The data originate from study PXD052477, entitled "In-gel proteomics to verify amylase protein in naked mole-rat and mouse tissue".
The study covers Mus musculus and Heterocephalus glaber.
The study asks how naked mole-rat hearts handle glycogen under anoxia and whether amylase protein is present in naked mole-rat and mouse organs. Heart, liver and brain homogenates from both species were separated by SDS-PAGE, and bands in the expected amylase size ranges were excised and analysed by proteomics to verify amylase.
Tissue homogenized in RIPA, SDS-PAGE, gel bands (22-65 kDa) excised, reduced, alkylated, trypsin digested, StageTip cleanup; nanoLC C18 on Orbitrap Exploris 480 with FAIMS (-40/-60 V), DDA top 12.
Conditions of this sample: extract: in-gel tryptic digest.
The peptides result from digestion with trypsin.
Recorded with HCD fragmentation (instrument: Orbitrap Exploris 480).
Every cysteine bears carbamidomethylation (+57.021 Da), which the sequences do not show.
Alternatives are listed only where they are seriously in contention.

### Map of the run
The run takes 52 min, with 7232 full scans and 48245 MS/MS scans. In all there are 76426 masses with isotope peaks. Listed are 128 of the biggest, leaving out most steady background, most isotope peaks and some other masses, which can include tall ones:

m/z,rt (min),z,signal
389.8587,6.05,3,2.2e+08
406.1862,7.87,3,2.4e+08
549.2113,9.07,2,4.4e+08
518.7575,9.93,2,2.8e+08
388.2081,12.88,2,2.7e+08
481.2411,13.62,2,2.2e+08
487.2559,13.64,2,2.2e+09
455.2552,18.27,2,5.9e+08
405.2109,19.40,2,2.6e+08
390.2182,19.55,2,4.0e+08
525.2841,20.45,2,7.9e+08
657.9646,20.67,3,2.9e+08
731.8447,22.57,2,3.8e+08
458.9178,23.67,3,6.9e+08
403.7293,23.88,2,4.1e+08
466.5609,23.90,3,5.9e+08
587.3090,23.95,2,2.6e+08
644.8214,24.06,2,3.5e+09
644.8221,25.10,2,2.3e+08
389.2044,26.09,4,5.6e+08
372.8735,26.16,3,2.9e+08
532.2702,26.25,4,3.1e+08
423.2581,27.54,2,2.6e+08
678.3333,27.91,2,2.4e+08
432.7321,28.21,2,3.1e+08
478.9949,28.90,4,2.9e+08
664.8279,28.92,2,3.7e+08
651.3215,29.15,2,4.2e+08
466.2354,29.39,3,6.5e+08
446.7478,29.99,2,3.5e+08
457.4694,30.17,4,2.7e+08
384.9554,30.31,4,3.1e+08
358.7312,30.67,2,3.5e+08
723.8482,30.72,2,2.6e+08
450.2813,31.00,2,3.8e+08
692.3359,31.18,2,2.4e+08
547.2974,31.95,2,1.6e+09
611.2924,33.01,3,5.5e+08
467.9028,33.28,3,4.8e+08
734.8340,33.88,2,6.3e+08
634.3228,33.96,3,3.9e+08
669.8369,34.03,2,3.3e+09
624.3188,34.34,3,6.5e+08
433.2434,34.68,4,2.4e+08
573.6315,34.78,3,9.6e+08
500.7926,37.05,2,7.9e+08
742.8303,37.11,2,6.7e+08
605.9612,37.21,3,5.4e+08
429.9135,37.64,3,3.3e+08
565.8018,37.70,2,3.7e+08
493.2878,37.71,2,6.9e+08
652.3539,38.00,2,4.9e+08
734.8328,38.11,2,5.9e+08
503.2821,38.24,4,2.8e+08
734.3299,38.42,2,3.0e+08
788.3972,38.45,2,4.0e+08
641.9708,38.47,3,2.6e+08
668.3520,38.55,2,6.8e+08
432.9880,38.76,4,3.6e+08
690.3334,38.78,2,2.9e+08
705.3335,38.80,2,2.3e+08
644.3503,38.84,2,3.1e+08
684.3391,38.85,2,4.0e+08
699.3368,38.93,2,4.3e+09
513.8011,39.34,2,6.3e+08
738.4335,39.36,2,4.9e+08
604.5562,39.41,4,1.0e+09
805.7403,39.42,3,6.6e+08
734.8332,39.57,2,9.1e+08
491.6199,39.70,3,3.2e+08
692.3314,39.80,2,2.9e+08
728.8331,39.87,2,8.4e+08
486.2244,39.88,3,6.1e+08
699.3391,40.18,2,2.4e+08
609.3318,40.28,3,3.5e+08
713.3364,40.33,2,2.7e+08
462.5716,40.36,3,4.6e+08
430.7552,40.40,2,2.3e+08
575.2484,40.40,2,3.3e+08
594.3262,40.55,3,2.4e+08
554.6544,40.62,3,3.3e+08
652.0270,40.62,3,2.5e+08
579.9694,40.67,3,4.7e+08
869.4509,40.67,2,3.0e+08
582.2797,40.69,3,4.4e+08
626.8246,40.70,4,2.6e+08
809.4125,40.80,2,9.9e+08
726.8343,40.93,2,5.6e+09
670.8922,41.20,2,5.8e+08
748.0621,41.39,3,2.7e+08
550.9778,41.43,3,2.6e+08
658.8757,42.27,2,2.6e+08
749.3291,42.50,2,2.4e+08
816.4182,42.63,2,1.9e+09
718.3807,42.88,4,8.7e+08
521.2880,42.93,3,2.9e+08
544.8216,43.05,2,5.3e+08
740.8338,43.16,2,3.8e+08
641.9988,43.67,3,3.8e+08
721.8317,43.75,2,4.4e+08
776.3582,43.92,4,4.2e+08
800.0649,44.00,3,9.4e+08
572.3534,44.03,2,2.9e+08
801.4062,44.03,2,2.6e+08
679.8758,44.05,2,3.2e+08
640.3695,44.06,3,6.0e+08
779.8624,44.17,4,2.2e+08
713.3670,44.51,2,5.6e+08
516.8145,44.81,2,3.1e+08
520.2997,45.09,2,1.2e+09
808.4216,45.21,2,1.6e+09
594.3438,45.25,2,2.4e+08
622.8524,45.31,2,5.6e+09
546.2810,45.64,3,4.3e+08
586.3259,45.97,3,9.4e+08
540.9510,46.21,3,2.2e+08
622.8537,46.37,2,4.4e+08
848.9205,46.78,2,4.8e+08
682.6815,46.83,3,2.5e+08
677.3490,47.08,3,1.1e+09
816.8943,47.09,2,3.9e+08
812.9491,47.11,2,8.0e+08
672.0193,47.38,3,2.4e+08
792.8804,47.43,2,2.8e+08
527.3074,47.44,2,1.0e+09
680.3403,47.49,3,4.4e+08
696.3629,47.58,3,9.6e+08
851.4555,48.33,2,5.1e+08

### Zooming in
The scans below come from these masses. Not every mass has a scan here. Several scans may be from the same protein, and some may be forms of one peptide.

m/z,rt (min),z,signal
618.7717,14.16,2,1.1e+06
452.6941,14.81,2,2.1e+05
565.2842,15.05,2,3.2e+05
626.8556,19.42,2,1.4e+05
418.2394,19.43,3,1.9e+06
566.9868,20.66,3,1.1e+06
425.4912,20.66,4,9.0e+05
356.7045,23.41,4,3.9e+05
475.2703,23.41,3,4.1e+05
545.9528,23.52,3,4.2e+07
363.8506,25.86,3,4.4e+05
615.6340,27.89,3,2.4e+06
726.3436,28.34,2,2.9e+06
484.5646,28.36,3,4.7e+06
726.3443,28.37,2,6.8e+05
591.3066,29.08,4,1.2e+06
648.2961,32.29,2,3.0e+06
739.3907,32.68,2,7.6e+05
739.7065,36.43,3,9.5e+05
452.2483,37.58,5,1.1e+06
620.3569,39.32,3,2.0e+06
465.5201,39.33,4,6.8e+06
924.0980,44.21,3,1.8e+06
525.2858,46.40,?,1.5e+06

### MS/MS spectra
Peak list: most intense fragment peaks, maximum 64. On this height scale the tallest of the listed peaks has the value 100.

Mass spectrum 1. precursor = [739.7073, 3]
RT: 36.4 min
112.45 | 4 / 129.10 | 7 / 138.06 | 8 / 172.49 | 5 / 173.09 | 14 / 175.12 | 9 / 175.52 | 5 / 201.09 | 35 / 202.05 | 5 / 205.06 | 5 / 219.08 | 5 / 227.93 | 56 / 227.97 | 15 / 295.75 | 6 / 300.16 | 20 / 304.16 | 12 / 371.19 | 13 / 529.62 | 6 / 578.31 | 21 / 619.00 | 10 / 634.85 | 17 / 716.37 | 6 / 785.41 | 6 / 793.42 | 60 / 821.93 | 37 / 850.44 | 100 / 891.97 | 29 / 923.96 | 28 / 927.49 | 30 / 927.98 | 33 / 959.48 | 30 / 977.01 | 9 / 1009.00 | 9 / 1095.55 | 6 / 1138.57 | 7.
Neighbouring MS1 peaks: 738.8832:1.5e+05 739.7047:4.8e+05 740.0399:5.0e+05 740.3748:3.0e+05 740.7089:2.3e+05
Peak labels: y1 +R = 175.12; y2 +E = 304.16; y10++ = 578.31; y11++ +L = 634.85; y14++ +PGY = 793.42; y15++ +G = 821.93; y16++ +G = 850.44; y17++ +M[Oxidation] = 923.96; y18++ +A = 959.48; b2 +AE = 201.09; b3 +V = 300.16; b4 +A = 371.19; y17-CH4SO++ = 891.97; a2 = 173.09; int(M[Oxidation]G) = 205.06; int(AM[Oxidation]) = 219.08
Candidate: AEVAM[Oxidation]GGPGYLGPTTPLREER, probability 0.99
Source protein: Rabphilin-3A (RPH3A, A0A0P6J7X9, Heterocephalus glaber)

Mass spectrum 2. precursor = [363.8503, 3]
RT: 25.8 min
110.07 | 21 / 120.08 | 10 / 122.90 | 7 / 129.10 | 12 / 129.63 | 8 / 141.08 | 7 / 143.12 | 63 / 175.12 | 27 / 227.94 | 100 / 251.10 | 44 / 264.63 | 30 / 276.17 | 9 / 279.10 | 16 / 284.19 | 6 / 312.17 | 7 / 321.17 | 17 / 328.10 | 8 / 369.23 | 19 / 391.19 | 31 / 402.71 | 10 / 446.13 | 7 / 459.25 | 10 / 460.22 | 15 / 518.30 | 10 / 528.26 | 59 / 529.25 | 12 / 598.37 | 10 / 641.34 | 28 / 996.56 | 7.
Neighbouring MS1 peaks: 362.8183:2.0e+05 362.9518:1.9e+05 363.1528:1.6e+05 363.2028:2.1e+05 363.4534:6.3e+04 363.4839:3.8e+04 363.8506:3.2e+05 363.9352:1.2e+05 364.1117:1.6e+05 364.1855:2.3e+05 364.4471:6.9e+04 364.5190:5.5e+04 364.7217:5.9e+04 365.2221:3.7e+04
Peak labels: y1 +R = 175.12; y3 +SE = 391.19; y4 +H = 528.26; y4++ = 264.63; y5 +L = 641.34; y5++ = 321.17; y6++ +Y = 402.71; y7++ +D = 460.22; y5-H2O++ = 312.17; a2 = 143.12; int(DY-CO) = 251.10; int(DY) = 279.10; int(DYLH) = 529.25; Imm-H = 110.07
Candidate: GLDYLHSER, probability 0.99
Source protein: Serine/threonine-protein kinase 25 (Stk25, Q9Z2W1, Mus musculus)

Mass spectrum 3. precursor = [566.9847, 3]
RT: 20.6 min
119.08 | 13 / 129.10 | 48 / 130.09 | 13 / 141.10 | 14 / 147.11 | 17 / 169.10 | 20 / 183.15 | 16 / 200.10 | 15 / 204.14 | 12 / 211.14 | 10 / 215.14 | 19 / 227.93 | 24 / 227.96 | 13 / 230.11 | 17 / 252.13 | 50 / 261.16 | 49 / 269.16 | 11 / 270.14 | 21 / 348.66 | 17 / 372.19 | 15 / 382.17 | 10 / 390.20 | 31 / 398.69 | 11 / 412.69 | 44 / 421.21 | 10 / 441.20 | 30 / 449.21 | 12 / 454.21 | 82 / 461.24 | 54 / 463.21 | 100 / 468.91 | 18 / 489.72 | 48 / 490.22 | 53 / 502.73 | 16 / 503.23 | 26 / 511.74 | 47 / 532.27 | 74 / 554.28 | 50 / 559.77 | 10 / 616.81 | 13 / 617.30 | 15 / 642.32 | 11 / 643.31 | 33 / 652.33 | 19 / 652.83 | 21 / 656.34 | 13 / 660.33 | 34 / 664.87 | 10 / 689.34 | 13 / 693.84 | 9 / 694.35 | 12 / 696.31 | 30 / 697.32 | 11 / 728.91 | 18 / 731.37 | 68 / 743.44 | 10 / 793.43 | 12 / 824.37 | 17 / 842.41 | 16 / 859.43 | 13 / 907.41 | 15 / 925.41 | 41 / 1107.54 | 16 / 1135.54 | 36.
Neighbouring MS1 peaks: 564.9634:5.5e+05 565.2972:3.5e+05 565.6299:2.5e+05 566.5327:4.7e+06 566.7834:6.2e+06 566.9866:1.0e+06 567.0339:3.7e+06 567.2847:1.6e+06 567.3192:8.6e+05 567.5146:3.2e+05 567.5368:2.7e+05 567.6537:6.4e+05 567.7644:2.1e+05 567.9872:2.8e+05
Peak labels: y1 +K = 147.11; y6 = 743.44; y11++ = 664.87; y12++ +K = 728.91; y13++ +E = 793.43; y1-H2O = 129.10; y1-NH3 = 130.09; a2 = 215.14
Candidate: LEKEEAKQIQNLQK, probability 0.90
Source protein: cAMP-dependent protein kinase type I-alpha regulatory subunit (Prkar1a, G5BLR9, Heterocephalus glaber)

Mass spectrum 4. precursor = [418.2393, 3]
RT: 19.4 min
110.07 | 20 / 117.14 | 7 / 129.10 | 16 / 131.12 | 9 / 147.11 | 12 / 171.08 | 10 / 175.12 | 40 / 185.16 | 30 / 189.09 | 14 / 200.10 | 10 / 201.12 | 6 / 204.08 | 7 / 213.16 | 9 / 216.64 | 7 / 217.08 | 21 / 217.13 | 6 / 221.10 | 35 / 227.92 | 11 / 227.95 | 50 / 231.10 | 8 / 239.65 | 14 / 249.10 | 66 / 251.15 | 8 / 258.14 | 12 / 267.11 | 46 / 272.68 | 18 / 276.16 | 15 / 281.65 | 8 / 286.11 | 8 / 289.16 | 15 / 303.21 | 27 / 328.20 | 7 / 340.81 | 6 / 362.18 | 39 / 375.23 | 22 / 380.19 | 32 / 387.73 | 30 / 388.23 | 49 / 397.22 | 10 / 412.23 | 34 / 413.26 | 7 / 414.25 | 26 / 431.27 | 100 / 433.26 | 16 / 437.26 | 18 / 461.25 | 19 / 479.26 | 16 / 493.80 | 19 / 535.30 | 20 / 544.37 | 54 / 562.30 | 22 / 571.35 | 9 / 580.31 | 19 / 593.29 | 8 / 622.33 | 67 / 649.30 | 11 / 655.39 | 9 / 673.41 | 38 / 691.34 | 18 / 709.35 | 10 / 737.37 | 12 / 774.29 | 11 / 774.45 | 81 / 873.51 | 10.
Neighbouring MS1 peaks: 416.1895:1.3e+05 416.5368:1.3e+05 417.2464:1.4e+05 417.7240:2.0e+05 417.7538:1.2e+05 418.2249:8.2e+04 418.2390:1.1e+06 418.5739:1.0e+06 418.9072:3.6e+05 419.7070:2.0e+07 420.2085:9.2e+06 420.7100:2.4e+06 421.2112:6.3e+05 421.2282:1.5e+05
Peak labels: y1 +R = 175.12; y2 +K = 303.21; y3 +Q = 431.27; y4 +I = 544.37; y4++ = 272.68; y5 +E = 673.41; y6 +T = 774.45; y6++ = 387.73; y7 +V = 873.51; y7++ = 437.26; y8++ +L = 493.80; y9+++ +H = 375.23; b2 +EH = 267.11; b3 +L = 380.19; b4 +V = 479.26; b5 +T = 580.31; b6 +E = 709.35; y3-NH3 = 414.25; y5-H2O = 655.39; y5-H2O++ = 328.20; b2-H2O = 249.10; b3-H2O = 362.18; b4-H2O = 461.25; b5-H2O = 562.30; b5-H2O++ = 281.65; b6-H2O = 691.34; precursor-H2O+++ = 412.23; int(LV-CO) = 185.16; int(VT) = 201.12; int(LV) = 213.16; int(TE) = 231.10; int(HL) = 251.15; Imm-H = 110.07
Candidate: EHLVTEIQKR, probability 0.99
Source protein: histidine--tRNA ligase (HARS2, A0A0P6J4D9, Heterocephalus glaber)

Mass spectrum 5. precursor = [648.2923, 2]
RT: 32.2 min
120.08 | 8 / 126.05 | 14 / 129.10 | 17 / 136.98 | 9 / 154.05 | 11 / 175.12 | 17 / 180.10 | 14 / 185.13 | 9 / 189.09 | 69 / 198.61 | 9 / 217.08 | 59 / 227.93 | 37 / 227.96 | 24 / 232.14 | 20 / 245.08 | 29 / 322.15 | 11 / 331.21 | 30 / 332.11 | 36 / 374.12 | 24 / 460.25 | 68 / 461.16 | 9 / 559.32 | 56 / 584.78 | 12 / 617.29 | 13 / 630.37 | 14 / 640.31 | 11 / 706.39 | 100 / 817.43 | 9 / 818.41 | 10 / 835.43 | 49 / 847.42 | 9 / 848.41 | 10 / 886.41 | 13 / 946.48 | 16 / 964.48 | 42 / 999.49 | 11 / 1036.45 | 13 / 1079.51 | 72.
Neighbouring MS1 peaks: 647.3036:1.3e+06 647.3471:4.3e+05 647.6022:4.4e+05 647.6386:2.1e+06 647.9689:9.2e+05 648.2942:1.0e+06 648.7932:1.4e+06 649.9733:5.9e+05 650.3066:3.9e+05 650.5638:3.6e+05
Peak labels: y1 +R = 175.12; y2 +G = 232.14; y3 +V = 331.21; y4 +E = 460.25; y5 +V = 559.32; y6 +F = 706.39; y7 +E = 835.43; y8 +E = 964.48; y9 +D = 1079.51; b2 +SE = 217.08; b3 +D = 332.11; b4 +E = 461.16; y7-H2O = 817.43; y7-NH3 = 818.41; y8-H2O = 946.48; a2 = 189.09; int(ED) = 245.08; int(EDE) = 374.12; Imm-F = 120.08
Candidate: SEDEEFVEVGR, probability 0.99
Source protein: cAMP-dependent protein kinase type I-alpha regulatory subunit (Prkar1a, G5BLR9, Heterocephalus glaber)

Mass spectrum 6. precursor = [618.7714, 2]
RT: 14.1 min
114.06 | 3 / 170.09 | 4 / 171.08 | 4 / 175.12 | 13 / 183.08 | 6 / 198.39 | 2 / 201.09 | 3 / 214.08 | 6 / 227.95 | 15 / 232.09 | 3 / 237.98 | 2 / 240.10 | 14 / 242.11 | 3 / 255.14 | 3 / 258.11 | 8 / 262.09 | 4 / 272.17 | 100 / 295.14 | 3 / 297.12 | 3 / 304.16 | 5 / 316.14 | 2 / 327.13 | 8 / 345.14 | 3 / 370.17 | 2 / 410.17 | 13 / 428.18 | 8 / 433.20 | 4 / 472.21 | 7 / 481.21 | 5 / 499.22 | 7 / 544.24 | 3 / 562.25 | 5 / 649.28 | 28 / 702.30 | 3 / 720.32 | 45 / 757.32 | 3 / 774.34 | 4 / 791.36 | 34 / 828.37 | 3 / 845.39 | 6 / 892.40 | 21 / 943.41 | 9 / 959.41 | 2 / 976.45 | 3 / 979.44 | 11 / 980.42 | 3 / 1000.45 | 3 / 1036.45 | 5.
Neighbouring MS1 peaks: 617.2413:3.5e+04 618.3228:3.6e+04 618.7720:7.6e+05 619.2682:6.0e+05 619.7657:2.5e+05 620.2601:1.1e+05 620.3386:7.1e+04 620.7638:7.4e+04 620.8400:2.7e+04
Peak labels: y1 +R = 175.12; y2 +E = 304.16; y3 +E = 433.20; y4 +E = 562.25; y5 +S = 649.28; y6 +A = 720.32; y7 +A = 791.36; y8 +T = 892.40; y9 +S = 979.44; y10 +G = 1036.45; b1 +[Acetyl]-A = 114.06; b2 +S = 201.09; b3 +G = 258.11; b4 +S = 345.14; y4-H2O = 544.24; y6-H2O = 702.30; y9-H2O++ = 481.21; b2-H2O = 183.08; b3-H2O = 240.10; b4-H2O = 327.13; b5-H2O = 428.18; b6-H2O = 499.22; int(SGS-H2O) = 214.08; int(SGS) = 232.09
Candidate: [Acetyl]-ASGSTAASEEER, probability 0.99
Source protein: cAMP-dependent protein kinase type I-alpha regulatory subunit (Prkar1a, G5BLR9, Heterocephalus glaber)

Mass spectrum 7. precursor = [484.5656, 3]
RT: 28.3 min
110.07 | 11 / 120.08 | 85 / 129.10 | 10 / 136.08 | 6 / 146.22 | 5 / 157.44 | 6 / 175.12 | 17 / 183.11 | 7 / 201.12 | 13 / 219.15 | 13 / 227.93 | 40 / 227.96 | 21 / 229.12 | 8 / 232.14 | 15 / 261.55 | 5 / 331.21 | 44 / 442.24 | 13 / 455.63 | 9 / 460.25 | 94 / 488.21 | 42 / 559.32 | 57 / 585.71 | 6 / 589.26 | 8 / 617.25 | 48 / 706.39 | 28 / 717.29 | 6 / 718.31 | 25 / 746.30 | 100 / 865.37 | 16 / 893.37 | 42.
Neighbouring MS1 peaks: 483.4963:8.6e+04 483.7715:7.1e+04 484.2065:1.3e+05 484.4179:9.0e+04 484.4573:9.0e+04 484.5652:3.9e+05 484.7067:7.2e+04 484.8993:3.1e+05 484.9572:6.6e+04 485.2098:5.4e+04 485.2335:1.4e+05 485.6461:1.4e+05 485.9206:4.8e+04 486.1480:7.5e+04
Compared with scan 5, the neutral mass is about 156.10 Da heavier. The peaks in common include that scan's y1, y2, y3, y4, y5 and y6. Moved by the same mass: scan 5's b3 to 488.21 (b4 here), b4 to 617.25 (b5 here).
Peak labels: y1 +R = 175.12; y2 +G = 232.14; y3 +V = 331.21; y4 +E = 460.25; y5 +V = 559.32; y6 +F = 706.39; b4 = 488.21; b5 +E = 617.25; b6 +E = 746.30; b7 +F = 893.37; y4-H2O = 442.24; a5 = 589.26; a6 = 718.31; a7 = 865.37; int(VE-CO) = 201.12; int(VE) = 229.12; Imm-F = 120.08
Candidate: RSEDEEFVEVGR, probability 0.99
Source protein: cAMP-dependent protein kinase type I-alpha regulatory subunit (Prkar1a, G5BLR9, Heterocephalus glaber)

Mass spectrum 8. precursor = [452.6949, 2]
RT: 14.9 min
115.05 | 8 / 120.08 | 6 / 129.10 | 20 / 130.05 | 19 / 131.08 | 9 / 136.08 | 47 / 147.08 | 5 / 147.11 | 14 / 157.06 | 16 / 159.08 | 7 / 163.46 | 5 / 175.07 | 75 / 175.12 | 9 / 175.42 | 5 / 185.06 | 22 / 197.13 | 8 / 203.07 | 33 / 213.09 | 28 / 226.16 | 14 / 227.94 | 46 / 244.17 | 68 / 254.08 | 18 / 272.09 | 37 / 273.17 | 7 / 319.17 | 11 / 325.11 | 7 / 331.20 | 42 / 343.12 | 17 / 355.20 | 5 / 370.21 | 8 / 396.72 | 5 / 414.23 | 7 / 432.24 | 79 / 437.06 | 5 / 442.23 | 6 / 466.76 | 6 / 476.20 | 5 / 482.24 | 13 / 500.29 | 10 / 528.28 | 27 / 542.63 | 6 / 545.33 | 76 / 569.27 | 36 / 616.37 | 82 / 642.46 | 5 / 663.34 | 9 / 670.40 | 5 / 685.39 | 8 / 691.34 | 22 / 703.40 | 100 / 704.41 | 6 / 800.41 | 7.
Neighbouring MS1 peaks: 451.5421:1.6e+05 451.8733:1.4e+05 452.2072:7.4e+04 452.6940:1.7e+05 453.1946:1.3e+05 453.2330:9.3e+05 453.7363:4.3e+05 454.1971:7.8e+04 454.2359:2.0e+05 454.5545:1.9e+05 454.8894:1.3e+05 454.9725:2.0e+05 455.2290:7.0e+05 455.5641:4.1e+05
Peak labels: nothing assigned
Candidate: unknown

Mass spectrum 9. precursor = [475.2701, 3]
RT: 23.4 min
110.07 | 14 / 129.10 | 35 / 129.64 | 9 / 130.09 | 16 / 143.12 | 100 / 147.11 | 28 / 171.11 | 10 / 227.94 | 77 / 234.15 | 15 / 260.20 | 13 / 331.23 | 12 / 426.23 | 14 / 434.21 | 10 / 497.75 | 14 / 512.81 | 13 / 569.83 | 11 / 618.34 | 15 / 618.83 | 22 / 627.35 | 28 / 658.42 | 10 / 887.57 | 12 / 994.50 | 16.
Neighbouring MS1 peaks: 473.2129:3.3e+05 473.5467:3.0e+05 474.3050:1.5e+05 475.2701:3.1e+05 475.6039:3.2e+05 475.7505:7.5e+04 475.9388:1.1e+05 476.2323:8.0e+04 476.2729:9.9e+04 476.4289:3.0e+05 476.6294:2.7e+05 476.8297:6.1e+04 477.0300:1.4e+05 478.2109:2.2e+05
Peak labels: y1 +K = 147.11; y2 +I = 260.20; y3 +A = 331.23; y6 +EVV = 658.42; y9++ +HTK = 512.81; y10++ +N = 569.83; y11++ +D = 627.35; b2 +GI = 171.11; b9 = 994.50; b9++ = 497.75; y1-H2O = 129.10; y1-NH3 = 130.09; y11-H2O++ = 618.34; y11-NH3++ = 618.83; a2 = 143.12; Imm-H = 110.07
Candidate: GIDNHTKEVVAIK, probability 0.99
Source protein: Serine/threonine-protein kinase 25 (Stk25, Q9Z2W1, Mus musculus)

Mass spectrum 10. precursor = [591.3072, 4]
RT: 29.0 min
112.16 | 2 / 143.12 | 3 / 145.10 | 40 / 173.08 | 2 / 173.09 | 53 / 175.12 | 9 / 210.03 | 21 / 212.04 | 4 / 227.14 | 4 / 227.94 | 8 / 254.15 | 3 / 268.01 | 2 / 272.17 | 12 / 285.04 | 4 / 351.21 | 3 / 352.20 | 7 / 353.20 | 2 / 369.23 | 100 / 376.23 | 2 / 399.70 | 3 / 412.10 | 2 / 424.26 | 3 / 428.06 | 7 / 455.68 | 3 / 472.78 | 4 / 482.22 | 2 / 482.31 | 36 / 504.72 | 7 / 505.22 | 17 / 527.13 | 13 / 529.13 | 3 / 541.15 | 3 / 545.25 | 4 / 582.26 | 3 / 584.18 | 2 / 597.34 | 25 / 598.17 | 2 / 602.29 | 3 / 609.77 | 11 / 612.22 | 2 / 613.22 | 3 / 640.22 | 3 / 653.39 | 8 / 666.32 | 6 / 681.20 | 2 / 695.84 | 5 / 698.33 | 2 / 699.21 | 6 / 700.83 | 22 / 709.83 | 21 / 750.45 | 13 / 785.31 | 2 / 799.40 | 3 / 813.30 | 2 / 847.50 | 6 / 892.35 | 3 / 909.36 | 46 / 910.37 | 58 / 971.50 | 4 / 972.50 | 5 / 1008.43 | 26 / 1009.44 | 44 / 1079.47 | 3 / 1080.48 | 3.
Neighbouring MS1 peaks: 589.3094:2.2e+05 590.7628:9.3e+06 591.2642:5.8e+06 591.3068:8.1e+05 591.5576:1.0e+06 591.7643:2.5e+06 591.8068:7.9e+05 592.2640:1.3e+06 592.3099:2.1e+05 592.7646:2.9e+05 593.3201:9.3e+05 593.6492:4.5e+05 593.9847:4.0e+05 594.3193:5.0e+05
Peak labels: y6 = 653.39; y7 +P = 750.45; y8 +P = 847.50; y8++ = 424.26; y9++ +P = 472.78; b6 = 602.29; b10++ = 545.25; b11++ +E = 609.77; b12++ +I = 666.32; b13++ +S = 709.83; b13-H2O++ = 700.83
Candidate: AGTRTDSREDEISPPPPNPVVK, probability 0.90
Source protein: cAMP-dependent protein kinase type I-alpha regulatory subunit (Prkar1a, G5BLR9, Heterocephalus glaber)

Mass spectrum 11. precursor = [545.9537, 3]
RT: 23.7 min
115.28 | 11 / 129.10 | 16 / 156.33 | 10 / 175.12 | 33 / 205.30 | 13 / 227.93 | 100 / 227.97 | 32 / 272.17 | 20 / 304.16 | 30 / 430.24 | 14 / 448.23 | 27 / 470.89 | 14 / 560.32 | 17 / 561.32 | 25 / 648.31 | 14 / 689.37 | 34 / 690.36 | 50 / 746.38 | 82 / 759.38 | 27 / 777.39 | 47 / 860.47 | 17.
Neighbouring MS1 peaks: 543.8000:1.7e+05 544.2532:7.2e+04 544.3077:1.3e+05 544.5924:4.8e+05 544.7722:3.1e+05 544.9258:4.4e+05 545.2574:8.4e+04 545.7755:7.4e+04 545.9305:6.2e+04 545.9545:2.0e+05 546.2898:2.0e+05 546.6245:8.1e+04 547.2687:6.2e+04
Peak labels: y4 = 560.32; y5 +E = 689.37; y6 +G = 746.38; y7++ +L = 430.24; b3 +RQY = 448.23; b4 +L = 561.32; b5 +E = 690.36; b6 +S = 777.39; y1-H2O = 129.10; b6-H2O = 759.38
Candidate: RQYLESLGEEQRK, probability 0.99
Source protein: Nucleobindin-1 (NUCB1, A0A0N8ETJ8, Heterocephalus glaber)

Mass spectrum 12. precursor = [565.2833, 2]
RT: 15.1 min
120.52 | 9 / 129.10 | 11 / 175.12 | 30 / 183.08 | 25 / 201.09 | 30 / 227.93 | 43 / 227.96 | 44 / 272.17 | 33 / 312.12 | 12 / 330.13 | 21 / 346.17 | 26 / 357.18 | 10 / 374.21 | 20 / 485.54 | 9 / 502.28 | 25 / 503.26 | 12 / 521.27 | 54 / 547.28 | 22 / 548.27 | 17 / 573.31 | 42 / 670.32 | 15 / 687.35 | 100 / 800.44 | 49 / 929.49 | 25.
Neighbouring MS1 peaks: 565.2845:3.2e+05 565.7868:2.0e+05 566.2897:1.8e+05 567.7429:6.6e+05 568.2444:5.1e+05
Peak labels: y1 +R = 175.12; y3 +AQ = 374.21; y4 +Q = 502.28; y5 +A = 573.31; y6 +N = 687.35; y7 +L = 800.44; y8 +E = 929.49; b2 +EA = 201.09; b3 +E = 330.13; y3-NH3 = 357.18; y6-NH3 = 670.32; b2-H2O = 183.08; b3-H2O = 312.12
Candidate: EAELNAQAQR, probability 0.99
Source protein: Nucleobindin-1 (NUCB1, A0A0N8ETJ8, Heterocephalus glaber)

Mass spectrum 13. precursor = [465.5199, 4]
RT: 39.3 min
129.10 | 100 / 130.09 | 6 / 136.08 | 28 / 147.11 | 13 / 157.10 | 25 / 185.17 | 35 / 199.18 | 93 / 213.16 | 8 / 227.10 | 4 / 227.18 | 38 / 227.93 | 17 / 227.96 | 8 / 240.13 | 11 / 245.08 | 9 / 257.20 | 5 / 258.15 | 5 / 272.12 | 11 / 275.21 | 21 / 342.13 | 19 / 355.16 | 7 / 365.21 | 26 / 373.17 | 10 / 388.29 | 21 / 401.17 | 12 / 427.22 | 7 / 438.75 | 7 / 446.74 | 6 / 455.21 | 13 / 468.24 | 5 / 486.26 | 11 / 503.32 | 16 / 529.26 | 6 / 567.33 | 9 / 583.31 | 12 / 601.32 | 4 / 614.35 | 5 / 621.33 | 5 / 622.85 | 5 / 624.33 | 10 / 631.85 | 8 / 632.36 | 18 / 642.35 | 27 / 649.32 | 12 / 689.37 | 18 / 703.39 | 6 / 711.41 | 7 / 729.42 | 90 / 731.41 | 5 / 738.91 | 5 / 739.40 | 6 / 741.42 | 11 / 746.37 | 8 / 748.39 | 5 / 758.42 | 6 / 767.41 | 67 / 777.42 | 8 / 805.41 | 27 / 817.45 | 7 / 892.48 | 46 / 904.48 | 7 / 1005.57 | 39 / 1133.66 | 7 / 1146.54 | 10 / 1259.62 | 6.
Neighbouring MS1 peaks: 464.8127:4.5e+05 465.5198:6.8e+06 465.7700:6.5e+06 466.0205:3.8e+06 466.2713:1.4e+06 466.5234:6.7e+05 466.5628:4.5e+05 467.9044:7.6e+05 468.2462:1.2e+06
Peak labels: y1 +K = 147.11; y2 +K = 275.21; y3 +I = 388.29; y4 +D = 503.32; y5 +E = 632.36; y6 +P = 729.42; y6++ = 365.21; y7 +Y = 892.48; y7++ = 446.74; y8 +L = 1005.57; y9 +K = 1133.66; y9++ = 567.33; y10++ +E = 631.85; y11++ +D = 689.37; y12++ +V = 738.91; y13++ +G = 767.41; b2 +LL = 227.18; y1-H2O = 129.10; y1-NH3 = 130.09; y2-H2O = 257.20; y6-H2O = 711.41; y10-H2O++ = 622.85; a2 = 199.18; int(VG) = 157.10; int(LV-CO) = 185.17; int(LV) = 213.16; int(PE) = 227.10; int(EK-H2O) = 240.13; int(DE) = 245.08; int(EK) = 258.15; int(GVD) = 272.12; int(PED) = 342.13; int(DEK-H2O) = 355.16; int(DEK) = 373.17; int(GVDE) = 401.17; int(PEDI) = 455.21; int(DEKL) = 486.26; int(PEDIK) = 583.31; Imm-Y = 136.08; y12++ M+1 = 739.40
Candidate: LLVGVDEKLYPEDIKK, probability 0.99
Source protein: ATP-citrate synthase (ACLY, A0A0P6JY01, Heterocephalus glaber)

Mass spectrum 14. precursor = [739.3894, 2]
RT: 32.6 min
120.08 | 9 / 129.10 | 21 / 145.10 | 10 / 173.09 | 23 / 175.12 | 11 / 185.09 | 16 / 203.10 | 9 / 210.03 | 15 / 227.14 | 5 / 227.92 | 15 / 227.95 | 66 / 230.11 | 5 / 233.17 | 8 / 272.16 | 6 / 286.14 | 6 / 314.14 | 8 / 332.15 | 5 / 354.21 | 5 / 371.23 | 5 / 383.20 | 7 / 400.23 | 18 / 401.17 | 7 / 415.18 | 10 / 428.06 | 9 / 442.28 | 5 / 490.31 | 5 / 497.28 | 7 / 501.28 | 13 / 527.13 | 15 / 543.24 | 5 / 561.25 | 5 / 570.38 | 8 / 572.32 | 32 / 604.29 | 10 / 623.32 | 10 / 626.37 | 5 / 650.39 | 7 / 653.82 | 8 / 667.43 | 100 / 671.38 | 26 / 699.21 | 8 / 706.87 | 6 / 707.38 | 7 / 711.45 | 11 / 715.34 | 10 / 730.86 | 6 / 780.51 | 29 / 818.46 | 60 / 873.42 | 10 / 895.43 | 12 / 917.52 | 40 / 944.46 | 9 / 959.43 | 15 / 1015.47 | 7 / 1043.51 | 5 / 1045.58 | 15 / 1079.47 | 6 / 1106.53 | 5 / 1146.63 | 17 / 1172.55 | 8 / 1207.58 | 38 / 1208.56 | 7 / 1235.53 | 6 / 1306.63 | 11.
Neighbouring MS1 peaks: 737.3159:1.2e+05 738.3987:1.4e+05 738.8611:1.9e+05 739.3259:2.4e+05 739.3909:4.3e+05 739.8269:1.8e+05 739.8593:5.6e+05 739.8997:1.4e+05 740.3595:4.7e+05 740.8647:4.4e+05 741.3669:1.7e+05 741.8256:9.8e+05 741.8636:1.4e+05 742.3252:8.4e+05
Peak labels: y1 +R = 175.12; y3 +PQ = 400.23; y4 +T = 501.28; y5 +A = 572.32; y6 +V = 671.38; y7 +F = 818.46; y8 +V = 917.52; y9 +Q = 1045.58; y10 +T = 1146.63; b2 +TT = 203.10; b3 +E = 332.15; b5 +TQ = 561.25; y3-NH3 = 383.20; b2-H2O = 185.09; b3-H2O = 314.14; b4-H2O = 415.18; b5-H2O = 543.24; int(VAT) = 272.16; Imm-F = 120.08
Candidate: TTETQVFVATPQR, probability 0.99
Source protein: histidine--tRNA ligase (HARS2, A0A0P6J4D9, Heterocephalus glaber)

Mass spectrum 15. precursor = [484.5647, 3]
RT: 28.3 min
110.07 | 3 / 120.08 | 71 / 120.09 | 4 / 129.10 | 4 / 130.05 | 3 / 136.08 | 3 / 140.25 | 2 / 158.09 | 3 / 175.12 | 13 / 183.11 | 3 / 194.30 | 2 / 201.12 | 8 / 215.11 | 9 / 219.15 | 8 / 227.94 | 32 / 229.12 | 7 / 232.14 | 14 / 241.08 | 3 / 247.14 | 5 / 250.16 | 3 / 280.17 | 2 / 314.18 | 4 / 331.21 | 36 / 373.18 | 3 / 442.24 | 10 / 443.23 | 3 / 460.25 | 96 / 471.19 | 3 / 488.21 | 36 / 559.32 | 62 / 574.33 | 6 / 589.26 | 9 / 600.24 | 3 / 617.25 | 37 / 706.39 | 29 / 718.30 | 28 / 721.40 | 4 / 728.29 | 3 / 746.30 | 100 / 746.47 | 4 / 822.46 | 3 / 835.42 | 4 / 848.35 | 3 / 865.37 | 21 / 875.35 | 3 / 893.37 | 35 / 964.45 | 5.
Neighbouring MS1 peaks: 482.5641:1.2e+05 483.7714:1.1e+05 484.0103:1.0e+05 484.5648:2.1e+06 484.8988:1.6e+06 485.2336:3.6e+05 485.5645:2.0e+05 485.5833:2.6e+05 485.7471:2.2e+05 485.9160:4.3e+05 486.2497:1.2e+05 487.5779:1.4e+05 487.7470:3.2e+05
Same precursor as scan 7 and at about the same time. The peaks in common include scan 7's b6, b7, y1, y2, y3, y4, y5 and y6.
Peak labels: y1 +R = 175.12; y2 +G = 232.14; y3 +V = 331.21; y4 +E = 460.25; y5 +V = 559.32; y5++ = 280.17; y6 +F = 706.39; y7 +E = 835.42; b3 +RSE = 373.18; b4 +D = 488.21; b5 +E = 617.25; b6 +E = 746.30; b7 +F = 893.37; y1-NH3 = 158.09; y2-NH3 = 215.11; y3-NH3 = 314.18; y4-H2O = 442.24; y4-NH3 = 443.23; b4-NH3 = 471.19; b6-H2O = 728.29; b7-H2O = 875.35; a5 = 589.26; a6 = 718.30; a7 = 865.37; int(VE-CO) = 201.12; int(FV-CO) = 219.15; int(VE) = 229.12; int(FV) = 247.14; Imm-F = 120.08
Candidate: RSEDEEFVEVGR, probability 0.99
Source protein: cAMP-dependent protein kinase type I-alpha regulatory subunit (Prkar1a, G5BLR9, Heterocephalus glaber)

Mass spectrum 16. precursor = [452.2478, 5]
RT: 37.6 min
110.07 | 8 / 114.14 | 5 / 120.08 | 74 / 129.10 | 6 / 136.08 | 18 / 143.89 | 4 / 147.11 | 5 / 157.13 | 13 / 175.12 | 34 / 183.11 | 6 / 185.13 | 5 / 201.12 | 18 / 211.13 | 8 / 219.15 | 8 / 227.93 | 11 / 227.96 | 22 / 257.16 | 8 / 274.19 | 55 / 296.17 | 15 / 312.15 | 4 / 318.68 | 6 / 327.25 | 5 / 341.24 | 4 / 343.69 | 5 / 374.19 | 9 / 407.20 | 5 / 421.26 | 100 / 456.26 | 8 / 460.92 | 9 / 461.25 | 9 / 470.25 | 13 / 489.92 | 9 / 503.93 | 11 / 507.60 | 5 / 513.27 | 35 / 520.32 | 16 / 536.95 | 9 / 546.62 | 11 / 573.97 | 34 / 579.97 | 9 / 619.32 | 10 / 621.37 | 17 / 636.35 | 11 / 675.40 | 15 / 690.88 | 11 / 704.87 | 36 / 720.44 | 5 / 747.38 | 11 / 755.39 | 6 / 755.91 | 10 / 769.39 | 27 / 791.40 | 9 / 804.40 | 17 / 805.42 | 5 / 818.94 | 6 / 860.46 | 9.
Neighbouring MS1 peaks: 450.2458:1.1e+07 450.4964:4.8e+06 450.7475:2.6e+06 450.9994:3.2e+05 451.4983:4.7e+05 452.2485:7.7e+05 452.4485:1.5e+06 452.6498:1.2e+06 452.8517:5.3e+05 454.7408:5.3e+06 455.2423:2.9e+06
Peak labels: y1 +R = 175.12; y2 +V = 274.19; y3 +F = 421.26; y3++ = 211.13; y4 +V = 520.32; y5 +T = 621.37; y6 +V = 720.44; y13++ = 755.91; b2 +AI = 185.13; b3 +R = 341.24; b4 +D = 456.26; b5 +Y = 619.32; b6 +Q = 747.38; b6++ = 374.19; b7 +G = 804.40; b11++ = 636.35; b12++ +H = 704.87; b12+++ = 470.25; b13++ +E = 769.39; b13+++ = 513.27; b14++ +V = 818.94; b15+++ +T = 579.97; y2-NH3 = 257.16; b15-H2O++ = 860.46; a2 = 157.13; int(VT-H2O) = 183.11; int(VT) = 201.12; Imm-H = 110.07; Imm-F = 120.08; Imm-Y = 136.08
Candidate: AIRDYQGPLKEHEVTVFVR, probability 0.99
Source protein: ATP-citrate synthase (ACLY, A0A0P6JY01, Heterocephalus glaber)

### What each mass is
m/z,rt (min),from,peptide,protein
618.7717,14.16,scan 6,[Acetyl]-ASGSTAASEEER,Prkar1a
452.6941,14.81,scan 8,unlabelled,-
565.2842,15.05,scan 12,EAELNAQAQR,NUCB1
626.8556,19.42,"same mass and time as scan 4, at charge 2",EHLVTEIQKR,HARS2
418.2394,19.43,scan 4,EHLVTEIQKR,HARS2
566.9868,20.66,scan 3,LEKEEAKQIQNLQK,Prkar1a
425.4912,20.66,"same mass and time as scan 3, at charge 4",LEKEEAKQIQNLQK,Prkar1a
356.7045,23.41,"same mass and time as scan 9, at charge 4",GIDNHTKEVVAIK,Stk25
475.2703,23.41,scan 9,GIDNHTKEVVAIK,Stk25
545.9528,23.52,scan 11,RQYLESLGEEQRK,NUCB1
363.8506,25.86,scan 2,GLDYLHSER,Stk25
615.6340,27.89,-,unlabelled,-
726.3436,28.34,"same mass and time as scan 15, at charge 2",RSEDEEFVEVGR,Prkar1a
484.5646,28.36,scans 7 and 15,RSEDEEFVEVGR,Prkar1a
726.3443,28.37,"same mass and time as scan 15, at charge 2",RSEDEEFVEVGR,Prkar1a
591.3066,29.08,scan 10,AGTRTDSREDEISPPPPNPVVK,Prkar1a
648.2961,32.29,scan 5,SEDEEFVEVGR,Prkar1a
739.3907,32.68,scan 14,TTETQVFVATPQR,HARS2
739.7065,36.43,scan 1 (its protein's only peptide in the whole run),AEVAM[Oxidation]GGPGYLGPTTPLREER,RPH3A (rests on one peptide)
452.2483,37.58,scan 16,AIRDYQGPLKEHEVTVFVR,ACLY
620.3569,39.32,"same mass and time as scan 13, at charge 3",LLVGVDEKLYPEDIKK,ACLY
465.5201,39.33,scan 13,LLVGVDEKLYPEDIKK,ACLY
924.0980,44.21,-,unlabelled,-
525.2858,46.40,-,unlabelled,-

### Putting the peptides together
- Scans 2 and 9: 2 peptides of Serine/threonine-protein kinase 25 (Stk25, Q9Z2W1, Mus musculus). These scans cover residues 37-49 and 127-135 of its 426 residues.
- Scans 3, 5, 6, 7, 10 and 15: 5 peptides of cAMP-dependent protein kinase type I-alpha regulatory subunit (Prkar1a, G5BLR9, Heterocephalus glaber). These scans cover residues 2-13, 57-92 and 306-317 of its 381 residues.
- Scans 4 and 14: 2 peptides of histidine--tRNA ligase (HARS2, A0A0P6J4D9, Heterocephalus glaber). These scans cover residues 405-417 and 491-500 of its 504 residues.
- Scans 11 and 12: 2 peptides of Nucleobindin-1 (NUCB1, A0A0N8ETJ8, Heterocephalus glaber). These scans cover residues 207-219 and 377-386 of its 479 residues.
- Scans 13 and 16: 2 peptides of ATP-citrate synthase (ACLY, A0A0P6JY01, Heterocephalus glaber). These scans cover residues 152-167 and 360-378 of its 1101 residues.